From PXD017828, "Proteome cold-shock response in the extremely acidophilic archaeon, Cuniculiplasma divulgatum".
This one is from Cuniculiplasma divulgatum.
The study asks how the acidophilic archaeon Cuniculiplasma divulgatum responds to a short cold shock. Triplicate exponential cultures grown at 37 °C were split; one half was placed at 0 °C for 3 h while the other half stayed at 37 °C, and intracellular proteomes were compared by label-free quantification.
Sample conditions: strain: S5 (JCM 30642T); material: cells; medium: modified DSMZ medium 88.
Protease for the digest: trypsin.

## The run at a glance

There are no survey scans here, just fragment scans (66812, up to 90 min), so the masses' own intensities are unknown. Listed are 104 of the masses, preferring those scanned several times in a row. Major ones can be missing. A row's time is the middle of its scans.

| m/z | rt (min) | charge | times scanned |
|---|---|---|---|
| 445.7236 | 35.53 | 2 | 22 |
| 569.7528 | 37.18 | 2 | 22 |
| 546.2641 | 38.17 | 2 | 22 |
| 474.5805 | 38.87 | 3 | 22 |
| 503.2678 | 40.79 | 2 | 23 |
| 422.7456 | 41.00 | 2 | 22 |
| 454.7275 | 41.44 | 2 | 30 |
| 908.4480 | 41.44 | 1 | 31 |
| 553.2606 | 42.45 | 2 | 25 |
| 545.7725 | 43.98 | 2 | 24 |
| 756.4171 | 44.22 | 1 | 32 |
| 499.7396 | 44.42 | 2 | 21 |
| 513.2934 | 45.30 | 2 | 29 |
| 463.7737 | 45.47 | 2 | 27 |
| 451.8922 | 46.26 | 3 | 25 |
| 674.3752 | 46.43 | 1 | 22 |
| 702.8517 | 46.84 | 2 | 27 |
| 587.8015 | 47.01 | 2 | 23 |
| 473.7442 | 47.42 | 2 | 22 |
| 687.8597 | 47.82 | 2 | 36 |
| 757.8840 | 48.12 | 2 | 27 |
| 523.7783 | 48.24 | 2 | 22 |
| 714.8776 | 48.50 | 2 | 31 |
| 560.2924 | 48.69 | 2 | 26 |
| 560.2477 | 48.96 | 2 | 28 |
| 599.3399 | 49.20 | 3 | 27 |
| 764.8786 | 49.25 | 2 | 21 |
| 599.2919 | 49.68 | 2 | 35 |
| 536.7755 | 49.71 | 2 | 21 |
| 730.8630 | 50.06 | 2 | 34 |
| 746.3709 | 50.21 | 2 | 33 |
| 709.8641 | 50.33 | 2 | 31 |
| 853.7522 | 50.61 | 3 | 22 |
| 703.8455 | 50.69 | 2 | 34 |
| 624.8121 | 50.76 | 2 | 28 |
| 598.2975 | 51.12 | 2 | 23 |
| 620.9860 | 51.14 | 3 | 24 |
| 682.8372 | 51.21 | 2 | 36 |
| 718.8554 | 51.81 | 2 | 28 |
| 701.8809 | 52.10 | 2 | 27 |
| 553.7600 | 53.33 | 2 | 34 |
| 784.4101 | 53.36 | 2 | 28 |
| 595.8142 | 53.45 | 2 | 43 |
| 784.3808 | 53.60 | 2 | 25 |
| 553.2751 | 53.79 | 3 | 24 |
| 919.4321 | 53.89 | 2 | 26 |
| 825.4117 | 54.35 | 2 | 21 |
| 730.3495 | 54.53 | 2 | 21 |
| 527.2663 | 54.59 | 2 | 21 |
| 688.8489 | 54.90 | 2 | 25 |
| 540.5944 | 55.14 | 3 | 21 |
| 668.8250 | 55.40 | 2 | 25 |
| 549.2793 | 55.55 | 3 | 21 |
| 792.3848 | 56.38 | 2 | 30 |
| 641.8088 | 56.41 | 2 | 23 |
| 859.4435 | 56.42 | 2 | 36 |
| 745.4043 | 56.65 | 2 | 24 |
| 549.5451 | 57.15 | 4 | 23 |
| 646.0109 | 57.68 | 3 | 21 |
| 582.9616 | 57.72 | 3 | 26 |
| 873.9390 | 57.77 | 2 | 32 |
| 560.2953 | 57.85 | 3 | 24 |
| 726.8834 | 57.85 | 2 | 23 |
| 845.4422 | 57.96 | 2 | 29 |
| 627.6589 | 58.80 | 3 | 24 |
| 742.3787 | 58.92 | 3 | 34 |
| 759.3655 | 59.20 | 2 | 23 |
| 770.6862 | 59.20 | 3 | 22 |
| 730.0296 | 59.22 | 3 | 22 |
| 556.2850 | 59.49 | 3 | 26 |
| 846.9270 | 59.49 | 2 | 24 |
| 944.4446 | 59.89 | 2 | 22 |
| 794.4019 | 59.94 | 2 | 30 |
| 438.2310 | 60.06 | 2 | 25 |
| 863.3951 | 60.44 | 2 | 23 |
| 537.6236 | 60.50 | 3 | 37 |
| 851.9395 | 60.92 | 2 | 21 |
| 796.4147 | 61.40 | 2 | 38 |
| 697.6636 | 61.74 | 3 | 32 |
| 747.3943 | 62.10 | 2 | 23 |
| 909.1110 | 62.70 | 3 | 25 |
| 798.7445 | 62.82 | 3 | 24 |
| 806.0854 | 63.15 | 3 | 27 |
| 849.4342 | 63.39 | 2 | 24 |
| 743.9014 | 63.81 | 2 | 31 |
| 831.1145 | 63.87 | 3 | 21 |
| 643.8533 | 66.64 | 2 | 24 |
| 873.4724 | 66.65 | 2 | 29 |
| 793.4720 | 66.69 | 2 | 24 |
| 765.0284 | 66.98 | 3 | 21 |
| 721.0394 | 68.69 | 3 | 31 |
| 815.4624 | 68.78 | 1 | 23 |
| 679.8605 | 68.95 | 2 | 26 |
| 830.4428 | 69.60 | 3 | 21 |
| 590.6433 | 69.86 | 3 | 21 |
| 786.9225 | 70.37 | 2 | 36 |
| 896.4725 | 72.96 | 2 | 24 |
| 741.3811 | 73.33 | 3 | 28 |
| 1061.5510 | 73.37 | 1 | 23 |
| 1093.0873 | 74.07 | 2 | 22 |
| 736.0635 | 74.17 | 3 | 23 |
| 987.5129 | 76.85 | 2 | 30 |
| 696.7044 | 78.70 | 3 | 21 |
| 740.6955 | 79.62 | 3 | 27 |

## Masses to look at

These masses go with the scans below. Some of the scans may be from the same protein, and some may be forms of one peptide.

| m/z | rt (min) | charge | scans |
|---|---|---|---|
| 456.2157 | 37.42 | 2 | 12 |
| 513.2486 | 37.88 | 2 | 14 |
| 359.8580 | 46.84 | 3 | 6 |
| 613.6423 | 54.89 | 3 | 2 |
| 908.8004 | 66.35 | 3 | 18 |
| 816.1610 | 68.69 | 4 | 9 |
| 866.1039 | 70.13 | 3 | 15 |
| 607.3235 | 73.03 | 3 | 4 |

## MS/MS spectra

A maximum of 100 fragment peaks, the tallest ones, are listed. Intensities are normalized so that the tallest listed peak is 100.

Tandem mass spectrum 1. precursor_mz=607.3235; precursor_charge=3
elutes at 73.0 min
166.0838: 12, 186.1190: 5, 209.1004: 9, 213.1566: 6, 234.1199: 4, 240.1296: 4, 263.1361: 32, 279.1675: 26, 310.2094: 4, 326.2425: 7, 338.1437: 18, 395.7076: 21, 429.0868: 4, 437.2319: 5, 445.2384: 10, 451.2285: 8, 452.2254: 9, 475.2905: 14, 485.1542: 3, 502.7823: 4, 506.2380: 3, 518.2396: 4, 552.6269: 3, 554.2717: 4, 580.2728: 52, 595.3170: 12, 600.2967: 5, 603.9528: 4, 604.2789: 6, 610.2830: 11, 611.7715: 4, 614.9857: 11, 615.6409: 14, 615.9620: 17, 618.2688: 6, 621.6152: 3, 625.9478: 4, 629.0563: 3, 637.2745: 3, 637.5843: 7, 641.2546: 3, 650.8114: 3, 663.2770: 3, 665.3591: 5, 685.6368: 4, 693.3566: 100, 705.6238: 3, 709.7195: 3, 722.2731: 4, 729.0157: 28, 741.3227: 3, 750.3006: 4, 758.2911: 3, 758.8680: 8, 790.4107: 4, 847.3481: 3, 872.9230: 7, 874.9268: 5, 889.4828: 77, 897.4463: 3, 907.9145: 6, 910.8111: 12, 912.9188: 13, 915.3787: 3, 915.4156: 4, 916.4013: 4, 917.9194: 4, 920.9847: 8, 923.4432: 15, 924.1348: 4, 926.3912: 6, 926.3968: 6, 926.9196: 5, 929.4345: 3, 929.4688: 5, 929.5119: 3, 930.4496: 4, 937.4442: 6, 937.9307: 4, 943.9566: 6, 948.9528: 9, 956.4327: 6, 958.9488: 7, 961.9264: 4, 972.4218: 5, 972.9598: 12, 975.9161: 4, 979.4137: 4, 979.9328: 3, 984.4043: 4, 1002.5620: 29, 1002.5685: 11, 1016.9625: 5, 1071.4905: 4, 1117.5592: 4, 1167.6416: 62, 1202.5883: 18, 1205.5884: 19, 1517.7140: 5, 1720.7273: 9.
Best match: LVLPADTNVFNALYGGR
Assignment confidence: 0.90
Runners-up: none in contention
Peak identities: 213.1566 [b2] | 326.2425 [b3] | 452.2254 [y4] | 897.4463 [y8]

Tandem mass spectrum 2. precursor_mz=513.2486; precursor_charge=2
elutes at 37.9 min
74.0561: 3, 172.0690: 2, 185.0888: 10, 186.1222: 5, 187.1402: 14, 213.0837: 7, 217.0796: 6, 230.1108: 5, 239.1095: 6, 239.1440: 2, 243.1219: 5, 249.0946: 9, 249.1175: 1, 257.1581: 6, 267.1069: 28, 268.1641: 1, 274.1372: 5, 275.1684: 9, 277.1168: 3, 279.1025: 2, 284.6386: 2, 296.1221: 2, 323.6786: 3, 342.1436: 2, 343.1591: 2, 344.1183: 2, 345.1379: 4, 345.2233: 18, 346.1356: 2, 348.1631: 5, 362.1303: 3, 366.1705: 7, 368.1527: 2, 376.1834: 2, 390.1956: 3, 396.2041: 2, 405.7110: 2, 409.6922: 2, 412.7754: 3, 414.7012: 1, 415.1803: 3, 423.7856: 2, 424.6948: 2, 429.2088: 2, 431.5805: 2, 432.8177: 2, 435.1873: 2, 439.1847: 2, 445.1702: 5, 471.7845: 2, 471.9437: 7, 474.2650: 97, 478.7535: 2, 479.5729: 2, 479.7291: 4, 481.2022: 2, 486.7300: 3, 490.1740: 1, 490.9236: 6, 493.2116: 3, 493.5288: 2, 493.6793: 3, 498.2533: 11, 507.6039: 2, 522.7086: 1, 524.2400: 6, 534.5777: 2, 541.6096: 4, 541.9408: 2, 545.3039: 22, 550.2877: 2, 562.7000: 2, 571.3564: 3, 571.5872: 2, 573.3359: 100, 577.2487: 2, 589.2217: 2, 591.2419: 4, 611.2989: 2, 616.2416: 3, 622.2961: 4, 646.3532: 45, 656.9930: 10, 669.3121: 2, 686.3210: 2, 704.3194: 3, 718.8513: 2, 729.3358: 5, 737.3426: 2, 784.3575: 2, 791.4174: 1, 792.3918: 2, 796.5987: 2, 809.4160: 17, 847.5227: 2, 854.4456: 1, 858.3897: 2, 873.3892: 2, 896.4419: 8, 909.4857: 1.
Best match: ESYTQIER
Assignment confidence: 0.99
Runners-up: none in contention
Peak identities: 217.0796 [b2] | 323.6786 [y5++] | 362.1303 [b3-H2O] | 396.2041 [y6-H2O++] | 545.3039 [y4] | 591.2419 [b5-H2O] | 646.3532 [y5] | 704.3194 [b6-H2O] | 791.4174 [y6-H2O] | 792.3918 [y6-NH3] | 809.4160 [y6] | 896.4419 [y7]

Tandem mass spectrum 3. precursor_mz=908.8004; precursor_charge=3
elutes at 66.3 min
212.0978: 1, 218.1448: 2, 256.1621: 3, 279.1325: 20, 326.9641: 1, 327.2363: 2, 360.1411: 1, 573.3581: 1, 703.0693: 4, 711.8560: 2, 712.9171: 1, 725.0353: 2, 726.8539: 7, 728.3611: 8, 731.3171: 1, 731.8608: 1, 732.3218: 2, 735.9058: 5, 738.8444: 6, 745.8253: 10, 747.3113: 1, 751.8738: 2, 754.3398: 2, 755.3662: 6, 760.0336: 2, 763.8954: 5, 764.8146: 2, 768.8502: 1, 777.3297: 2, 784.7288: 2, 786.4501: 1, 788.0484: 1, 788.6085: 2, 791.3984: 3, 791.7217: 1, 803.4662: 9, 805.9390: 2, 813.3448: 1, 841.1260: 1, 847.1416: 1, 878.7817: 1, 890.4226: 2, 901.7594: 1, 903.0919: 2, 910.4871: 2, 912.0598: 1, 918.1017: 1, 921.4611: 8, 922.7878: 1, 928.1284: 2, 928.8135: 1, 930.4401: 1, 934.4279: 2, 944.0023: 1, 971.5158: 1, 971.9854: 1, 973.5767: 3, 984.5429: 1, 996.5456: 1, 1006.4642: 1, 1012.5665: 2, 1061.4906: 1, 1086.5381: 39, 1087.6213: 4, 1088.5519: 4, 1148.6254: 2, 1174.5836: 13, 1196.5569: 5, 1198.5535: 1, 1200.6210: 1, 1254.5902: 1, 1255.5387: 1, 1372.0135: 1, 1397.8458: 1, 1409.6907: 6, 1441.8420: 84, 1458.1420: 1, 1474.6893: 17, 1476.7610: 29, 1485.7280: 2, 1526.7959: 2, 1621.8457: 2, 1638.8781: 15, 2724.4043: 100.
Best match: KLSQDEIGLNLNEAIPVISSDKPED
Assignment confidence: 0.60
Runners-up: none in contention
Peak identities: 360.1411 [y3] | 777.3297 [y7] | 890.4226 [y8] | 984.5429 [b9] | 1086.5381 [y10] | 1621.8457 [b15-NH3] | 1638.8781 [b15] | 2724.4043 [p]

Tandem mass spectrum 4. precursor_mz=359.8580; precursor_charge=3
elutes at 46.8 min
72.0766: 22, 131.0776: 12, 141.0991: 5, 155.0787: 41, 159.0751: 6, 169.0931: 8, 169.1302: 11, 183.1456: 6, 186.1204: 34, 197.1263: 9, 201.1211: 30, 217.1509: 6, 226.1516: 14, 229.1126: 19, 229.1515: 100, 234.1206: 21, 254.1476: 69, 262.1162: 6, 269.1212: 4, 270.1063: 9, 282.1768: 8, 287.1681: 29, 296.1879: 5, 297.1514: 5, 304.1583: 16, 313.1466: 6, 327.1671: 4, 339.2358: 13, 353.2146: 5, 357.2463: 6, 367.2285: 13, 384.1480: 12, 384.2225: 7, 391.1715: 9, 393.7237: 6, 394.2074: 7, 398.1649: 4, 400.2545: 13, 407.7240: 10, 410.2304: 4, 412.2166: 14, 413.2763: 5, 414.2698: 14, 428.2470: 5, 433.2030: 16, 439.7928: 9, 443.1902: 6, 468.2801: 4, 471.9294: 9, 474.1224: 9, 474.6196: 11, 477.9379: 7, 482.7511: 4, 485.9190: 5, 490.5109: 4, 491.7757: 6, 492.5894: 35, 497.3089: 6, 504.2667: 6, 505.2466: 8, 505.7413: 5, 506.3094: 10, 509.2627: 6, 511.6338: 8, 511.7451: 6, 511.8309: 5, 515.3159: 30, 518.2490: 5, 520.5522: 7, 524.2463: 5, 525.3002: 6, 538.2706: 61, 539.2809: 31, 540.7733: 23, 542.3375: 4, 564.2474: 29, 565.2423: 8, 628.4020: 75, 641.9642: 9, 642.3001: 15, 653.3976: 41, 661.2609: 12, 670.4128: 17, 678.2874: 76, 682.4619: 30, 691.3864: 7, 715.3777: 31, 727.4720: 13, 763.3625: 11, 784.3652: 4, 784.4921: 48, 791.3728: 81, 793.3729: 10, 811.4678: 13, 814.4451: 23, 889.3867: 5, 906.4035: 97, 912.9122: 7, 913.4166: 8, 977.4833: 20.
Best match: no peptide assigned

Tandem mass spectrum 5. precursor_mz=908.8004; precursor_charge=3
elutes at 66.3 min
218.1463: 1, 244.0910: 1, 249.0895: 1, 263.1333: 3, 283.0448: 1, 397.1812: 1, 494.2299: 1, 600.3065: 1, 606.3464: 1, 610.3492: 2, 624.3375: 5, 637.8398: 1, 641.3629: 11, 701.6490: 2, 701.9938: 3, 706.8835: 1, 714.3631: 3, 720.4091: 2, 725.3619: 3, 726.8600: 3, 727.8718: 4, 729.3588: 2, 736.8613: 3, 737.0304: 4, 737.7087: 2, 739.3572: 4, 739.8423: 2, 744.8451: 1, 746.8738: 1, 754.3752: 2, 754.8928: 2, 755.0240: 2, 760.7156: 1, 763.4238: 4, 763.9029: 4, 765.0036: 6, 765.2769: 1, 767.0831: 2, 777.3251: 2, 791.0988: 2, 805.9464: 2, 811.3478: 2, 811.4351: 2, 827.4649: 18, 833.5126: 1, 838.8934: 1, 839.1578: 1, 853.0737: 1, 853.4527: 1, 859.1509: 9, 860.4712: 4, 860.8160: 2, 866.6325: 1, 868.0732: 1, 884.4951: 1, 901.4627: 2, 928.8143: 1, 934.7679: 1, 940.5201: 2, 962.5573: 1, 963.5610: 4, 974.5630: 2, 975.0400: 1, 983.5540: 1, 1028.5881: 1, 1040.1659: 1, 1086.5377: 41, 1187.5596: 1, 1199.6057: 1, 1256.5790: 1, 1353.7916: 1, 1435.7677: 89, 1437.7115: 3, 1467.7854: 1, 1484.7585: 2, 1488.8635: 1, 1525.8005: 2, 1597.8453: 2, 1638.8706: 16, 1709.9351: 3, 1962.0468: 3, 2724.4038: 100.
Best match: KLSQDEIGLNLNEAIPVISSDKPED
Assignment confidence: 0.60
Runners-up: none in contention
Peak identities: 600.3065 [y11++] | 606.3464 [b11++] | 727.8718 [b13++] | 754.8928 [b14-NH3++] | 777.3251 [y7] | 811.4351 [b15-NH3++] | 853.4527 [b8-H2O] | 1086.5377 [y10] | 1199.6057 [y11] | 1437.7115 [b13-NH3] | 1525.8005 [b14] | 1638.8706 [b15] | 2724.4038 [p]

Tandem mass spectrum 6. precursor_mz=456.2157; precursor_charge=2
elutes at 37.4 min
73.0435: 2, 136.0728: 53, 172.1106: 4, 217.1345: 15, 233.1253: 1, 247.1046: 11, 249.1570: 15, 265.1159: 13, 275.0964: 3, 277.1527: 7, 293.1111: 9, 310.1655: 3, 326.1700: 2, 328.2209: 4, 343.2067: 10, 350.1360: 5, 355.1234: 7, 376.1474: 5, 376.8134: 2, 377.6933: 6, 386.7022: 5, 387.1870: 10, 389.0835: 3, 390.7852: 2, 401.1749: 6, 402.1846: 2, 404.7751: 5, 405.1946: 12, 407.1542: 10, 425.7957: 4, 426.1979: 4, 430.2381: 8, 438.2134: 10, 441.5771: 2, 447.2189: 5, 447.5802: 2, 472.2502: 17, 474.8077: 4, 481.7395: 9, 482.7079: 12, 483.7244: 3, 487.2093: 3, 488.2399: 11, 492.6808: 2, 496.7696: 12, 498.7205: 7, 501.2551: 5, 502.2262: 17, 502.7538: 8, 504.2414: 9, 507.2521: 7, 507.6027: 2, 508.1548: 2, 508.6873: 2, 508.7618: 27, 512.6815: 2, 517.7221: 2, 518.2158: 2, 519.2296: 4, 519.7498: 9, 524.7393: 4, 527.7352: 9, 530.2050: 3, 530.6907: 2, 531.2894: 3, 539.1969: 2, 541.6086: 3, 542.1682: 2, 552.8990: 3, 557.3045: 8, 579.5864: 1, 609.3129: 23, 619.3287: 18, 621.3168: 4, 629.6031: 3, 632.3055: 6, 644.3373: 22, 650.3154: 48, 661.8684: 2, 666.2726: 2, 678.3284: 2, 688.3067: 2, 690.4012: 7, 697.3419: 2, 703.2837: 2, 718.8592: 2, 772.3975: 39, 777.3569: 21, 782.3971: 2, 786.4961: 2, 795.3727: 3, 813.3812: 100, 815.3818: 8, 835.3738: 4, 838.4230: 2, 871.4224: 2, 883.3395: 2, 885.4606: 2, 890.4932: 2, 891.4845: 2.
Best match: unidentified

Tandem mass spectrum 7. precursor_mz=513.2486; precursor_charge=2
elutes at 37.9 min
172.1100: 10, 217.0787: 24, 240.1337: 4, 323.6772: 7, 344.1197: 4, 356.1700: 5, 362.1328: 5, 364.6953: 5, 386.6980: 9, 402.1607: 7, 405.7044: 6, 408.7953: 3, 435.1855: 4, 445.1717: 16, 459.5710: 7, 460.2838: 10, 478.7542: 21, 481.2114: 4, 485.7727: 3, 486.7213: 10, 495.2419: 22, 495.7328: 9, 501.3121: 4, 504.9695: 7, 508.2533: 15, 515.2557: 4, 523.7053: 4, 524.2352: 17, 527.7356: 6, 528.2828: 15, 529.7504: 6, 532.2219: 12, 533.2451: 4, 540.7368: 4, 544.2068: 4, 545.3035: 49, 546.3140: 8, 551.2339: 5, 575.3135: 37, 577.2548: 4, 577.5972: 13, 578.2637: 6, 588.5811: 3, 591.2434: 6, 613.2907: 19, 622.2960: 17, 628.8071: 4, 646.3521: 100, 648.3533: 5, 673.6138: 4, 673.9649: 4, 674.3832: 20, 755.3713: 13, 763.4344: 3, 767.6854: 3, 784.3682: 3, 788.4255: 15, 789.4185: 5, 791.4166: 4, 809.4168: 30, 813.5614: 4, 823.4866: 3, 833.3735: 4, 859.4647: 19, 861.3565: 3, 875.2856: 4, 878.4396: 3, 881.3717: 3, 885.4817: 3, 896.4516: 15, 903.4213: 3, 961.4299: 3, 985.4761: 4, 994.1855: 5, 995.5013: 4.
Same precursor as scan 2 and at about the same time. Shared peaks include that scan's b2, y4, y5, y5++, y6 and y7.
Best match: ESYTQIER
Assignment confidence: 0.98
Runners-up: none in contention
Peak identities: 217.0787 [b2] | 323.6772 [y5++] | 362.1328 [b3-H2O] | 528.2828 [y4-NH3] | 545.3035 [y4] | 591.2434 [b5-H2O] | 646.3521 [y5] | 791.4166 [y6-H2O] | 809.4168 [y6] | 833.3735 [b7-H2O] | 878.4396 [y7-H2O] | 896.4516 [y7]

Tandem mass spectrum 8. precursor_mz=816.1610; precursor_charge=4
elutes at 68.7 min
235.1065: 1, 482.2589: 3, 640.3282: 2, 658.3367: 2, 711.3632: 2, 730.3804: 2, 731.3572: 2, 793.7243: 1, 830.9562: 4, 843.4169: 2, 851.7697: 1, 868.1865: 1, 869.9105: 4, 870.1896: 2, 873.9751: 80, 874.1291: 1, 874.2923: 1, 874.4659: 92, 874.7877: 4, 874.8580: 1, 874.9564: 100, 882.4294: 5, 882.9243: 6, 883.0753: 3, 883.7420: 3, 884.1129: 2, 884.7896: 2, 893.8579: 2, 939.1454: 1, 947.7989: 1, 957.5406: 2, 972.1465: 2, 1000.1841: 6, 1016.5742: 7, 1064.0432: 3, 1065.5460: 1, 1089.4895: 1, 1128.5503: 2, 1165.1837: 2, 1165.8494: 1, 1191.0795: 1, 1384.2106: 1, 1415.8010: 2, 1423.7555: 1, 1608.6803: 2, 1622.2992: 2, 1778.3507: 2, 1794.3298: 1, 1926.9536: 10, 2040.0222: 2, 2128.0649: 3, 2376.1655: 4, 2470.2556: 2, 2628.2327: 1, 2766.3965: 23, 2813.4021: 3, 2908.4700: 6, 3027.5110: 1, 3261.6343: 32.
Best match: AYLTYVAVDVDGRPSPVPGLILDDDDSKDR
Assignment confidence: 0.60
Runners-up: none in contention
Peak identities: 235.1065 [b2] | 711.3632 [b6] | 884.1129 [y25+++] | 972.1465 [y27+++] | 1191.0795 [y22++] | 2813.4021 [y26] | 3027.5110 [y28]

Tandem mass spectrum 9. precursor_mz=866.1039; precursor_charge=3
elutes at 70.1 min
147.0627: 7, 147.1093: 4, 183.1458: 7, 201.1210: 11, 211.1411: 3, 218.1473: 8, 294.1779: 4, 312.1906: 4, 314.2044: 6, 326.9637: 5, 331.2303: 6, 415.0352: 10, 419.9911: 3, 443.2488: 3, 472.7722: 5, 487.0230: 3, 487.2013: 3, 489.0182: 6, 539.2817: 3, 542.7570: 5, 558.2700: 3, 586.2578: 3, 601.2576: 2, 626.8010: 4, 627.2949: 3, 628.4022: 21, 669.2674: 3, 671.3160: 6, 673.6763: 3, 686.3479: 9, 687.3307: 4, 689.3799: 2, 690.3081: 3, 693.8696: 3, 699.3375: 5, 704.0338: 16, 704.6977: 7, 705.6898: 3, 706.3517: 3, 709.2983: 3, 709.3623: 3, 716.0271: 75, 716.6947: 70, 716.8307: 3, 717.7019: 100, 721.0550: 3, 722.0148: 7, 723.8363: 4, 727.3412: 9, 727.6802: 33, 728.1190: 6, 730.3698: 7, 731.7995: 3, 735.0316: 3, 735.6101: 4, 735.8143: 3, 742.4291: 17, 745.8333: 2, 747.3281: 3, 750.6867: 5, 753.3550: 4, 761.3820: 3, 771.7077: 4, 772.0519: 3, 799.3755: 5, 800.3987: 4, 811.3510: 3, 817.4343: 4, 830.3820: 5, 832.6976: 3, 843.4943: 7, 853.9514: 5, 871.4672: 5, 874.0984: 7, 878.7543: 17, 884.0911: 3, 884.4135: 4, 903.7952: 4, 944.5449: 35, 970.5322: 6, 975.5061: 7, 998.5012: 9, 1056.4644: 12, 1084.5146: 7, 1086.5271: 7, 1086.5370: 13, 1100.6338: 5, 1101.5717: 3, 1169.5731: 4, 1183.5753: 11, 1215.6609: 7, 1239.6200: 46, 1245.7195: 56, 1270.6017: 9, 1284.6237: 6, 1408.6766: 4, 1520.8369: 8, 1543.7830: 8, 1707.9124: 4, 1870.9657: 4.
Best match: LSQDEIGLNLNEAIPVISSDKPED
Assignment confidence: 0.60
Runners-up: none in contention
Peak identities: 201.1210 [b2] | 686.3479 [b6] | 1086.5271 [y10]

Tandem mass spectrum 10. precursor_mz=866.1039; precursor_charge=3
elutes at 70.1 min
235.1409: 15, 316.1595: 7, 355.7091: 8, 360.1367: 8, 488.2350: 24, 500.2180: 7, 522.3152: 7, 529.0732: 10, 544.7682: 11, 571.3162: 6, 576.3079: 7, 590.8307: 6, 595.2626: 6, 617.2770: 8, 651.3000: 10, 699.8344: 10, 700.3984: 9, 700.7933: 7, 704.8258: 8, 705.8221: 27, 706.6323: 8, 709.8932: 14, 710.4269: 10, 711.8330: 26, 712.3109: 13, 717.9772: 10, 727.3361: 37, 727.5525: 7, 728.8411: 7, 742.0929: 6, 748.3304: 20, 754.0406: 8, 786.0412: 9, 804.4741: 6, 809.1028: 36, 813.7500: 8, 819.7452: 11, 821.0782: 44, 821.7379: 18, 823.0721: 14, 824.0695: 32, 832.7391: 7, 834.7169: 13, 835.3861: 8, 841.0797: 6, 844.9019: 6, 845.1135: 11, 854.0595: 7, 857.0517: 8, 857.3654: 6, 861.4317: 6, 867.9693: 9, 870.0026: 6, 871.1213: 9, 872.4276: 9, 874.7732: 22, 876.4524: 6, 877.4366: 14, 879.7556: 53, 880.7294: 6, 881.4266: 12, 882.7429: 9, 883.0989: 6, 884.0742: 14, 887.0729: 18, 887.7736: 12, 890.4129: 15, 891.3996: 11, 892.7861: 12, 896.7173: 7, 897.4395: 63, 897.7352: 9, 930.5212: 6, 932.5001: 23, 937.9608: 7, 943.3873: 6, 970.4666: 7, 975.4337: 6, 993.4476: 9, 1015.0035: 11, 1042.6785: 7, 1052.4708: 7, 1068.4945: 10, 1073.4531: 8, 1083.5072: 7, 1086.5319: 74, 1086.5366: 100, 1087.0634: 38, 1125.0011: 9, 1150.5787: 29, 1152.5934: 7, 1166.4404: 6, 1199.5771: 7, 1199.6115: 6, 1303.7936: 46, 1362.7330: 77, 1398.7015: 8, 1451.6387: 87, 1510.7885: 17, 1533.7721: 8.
Best match: LSQDEIGLNLNEAIPVISSDKPED
Assignment confidence: 0.90
Runners-up: none in contention
Peak identities: 360.1367 [y3] | 488.2350 [y4] | 890.4129 [y8] | 970.4666 [b9] | 1086.5319 [y10] | 1199.6115 [y11] | 1510.7885 [b14]

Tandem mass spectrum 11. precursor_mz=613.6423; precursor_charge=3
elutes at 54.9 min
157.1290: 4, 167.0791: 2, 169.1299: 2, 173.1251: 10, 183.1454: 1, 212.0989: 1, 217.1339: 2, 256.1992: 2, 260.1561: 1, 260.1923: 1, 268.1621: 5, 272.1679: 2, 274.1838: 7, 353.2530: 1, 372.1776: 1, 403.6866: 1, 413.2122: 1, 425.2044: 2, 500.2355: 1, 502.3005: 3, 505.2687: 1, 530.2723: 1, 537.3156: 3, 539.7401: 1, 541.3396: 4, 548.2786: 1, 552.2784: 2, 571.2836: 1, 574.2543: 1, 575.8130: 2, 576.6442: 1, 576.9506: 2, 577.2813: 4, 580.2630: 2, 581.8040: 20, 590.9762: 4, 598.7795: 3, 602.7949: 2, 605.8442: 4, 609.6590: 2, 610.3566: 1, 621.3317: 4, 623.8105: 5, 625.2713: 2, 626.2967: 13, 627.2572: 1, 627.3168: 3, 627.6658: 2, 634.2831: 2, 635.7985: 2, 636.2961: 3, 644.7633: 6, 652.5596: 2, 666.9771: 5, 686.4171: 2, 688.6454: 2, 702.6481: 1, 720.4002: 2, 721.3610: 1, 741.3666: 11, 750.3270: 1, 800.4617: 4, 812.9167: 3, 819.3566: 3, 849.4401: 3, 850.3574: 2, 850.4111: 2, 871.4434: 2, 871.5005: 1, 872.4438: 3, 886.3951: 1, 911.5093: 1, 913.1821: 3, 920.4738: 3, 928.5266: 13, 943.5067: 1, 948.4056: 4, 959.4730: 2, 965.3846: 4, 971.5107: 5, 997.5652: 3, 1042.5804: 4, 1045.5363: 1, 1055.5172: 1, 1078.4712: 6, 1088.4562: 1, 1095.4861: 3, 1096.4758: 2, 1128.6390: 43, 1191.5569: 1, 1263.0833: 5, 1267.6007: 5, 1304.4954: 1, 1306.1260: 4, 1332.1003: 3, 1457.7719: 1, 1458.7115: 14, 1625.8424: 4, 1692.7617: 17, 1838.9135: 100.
Best match: PSPVPGLILDDDDSKDR
Assignment confidence: 0.70
Runners-up: none in contention
Peak identities: 167.0791 [b2-H2O] | 505.2687 [y4] | 539.7401 [y9++] | 850.3574 [y7] | 871.4434 [y16++] | 965.3846 [y8] | 1078.4712 [y9] | 1191.5569 [y10] | 1458.7115 [y13] | 1838.9135 [p]

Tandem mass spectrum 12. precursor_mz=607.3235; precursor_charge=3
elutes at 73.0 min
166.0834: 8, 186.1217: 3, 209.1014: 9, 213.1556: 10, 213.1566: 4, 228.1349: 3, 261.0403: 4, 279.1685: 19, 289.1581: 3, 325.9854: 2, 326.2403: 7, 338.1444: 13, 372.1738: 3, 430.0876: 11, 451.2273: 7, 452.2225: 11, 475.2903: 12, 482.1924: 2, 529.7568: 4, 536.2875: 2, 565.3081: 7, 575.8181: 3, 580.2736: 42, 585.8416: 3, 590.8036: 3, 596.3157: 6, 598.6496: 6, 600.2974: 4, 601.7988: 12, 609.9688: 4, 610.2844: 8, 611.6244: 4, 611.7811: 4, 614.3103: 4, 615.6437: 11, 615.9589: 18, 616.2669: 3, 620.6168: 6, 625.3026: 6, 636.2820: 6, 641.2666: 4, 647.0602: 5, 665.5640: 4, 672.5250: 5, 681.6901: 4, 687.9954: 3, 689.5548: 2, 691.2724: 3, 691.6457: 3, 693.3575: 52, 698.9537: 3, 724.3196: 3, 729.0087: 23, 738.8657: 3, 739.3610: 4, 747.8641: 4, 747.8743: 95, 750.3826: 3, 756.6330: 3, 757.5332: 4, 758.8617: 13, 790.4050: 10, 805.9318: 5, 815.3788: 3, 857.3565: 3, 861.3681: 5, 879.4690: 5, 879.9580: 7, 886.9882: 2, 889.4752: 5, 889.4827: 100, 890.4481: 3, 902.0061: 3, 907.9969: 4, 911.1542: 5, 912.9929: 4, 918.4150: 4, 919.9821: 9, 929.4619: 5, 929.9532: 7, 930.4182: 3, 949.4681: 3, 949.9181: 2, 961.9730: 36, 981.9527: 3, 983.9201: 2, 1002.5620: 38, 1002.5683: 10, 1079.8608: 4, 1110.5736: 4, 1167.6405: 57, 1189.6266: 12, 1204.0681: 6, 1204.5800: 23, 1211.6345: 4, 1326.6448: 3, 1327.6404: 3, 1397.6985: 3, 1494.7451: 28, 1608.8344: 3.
Same precursor as scan 1 and at about the same time. Shared peaks include scan 1's b2, b3 and y4.
Best match: LVLPADTNVFNALYGGR
Assignment confidence: 0.90
Runners-up: none in contention
Peak identities: 213.1566 [b2] | 289.1581 [y3] | 326.2403 [b3] | 452.2225 [y4] | 565.3081 [y5] | 738.8657 [y14-H2O++] | 739.3610 [y14-NH3++] | 747.8743 [y14++] | 750.3826 [y7] | 1110.5736 [y10] | 1211.6345 [y11] | 1326.6448 [y12] | 1327.6404 [y12 isotope] | 1397.6985 [y13] | 1494.7451 [y14]

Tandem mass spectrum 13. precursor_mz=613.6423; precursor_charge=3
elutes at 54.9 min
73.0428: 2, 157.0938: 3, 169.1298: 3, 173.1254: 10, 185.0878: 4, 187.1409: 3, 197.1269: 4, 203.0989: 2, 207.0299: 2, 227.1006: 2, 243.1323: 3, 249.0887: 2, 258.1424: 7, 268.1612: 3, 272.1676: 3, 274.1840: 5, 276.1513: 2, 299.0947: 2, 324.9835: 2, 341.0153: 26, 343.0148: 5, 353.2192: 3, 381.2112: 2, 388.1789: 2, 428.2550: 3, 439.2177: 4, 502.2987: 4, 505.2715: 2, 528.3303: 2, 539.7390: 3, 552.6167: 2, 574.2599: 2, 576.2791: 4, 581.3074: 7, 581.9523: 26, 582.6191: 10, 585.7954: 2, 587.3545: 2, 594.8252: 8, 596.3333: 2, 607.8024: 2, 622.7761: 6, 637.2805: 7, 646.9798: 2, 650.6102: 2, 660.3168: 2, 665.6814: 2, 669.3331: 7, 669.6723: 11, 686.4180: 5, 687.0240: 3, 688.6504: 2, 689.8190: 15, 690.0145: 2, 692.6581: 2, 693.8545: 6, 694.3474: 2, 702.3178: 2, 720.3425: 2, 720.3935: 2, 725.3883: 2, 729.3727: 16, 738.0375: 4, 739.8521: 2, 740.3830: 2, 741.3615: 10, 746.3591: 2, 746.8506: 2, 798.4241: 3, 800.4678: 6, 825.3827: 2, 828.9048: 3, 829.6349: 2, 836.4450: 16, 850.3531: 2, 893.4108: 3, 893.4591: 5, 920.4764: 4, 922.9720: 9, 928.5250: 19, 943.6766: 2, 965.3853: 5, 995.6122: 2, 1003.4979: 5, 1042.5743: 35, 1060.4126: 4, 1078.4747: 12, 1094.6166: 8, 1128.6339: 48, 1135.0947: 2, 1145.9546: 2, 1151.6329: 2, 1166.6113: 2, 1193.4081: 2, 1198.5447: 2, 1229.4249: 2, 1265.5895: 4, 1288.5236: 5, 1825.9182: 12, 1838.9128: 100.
Best match: PSPVPGLILDDDDSKDR
Assignment confidence: 0.45
Runners-up: none in contention
Peak identities: 353.2192 [a4] | 381.2112 [b4] | 505.2715 [y4] | 539.7390 [y9++] | 850.3531 [y7] | 965.3853 [y8] | 1078.4747 [y9] | 1838.9128 [p]

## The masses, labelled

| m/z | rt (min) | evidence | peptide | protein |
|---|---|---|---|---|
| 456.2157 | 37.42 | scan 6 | unknown | - |
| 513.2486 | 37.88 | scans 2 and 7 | ESYTQIER | Acyl-CoA hydrolase (A0A1N5V0Q0) |
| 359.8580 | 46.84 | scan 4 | unknown | - |
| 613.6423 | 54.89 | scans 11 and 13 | PSPVPGLILDDDDSKDR (uncertain) | Acyl-CoA hydrolase (A0A1N5V0Q0), if the peptide is right |
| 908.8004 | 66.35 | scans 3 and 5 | KLSQDEIGLNLNEAIPVISSDKPED (uncertain) | Molybdenum cofactor biosynthesis protein A (A0A1N5VD32), if the peptide is right |
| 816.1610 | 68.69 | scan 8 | AYLTYVAVDVDGRPSPVPGLILDDDDSKDR (uncertain) | Acyl-CoA hydrolase (A0A1N5V0Q0), if the peptide is right |
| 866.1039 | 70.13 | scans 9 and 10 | LSQDEIGLNLNEAIPVISSDKPED | Molybdenum cofactor biosynthesis protein A (A0A1N5VD32) |
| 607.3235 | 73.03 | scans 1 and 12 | LVLPADTNVFNALYGGR | Acyl-CoA hydrolase (A0A1N5V0Q0) |

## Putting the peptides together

- Scans 1, 2, 7 and 12: 2 peptides of Acyl-CoA hydrolase (CPM_1194, A0A1N5V0Q0). These scans cover residues 10-34 of its 169 residues. Scans 8, 11 and 13 may belong here too.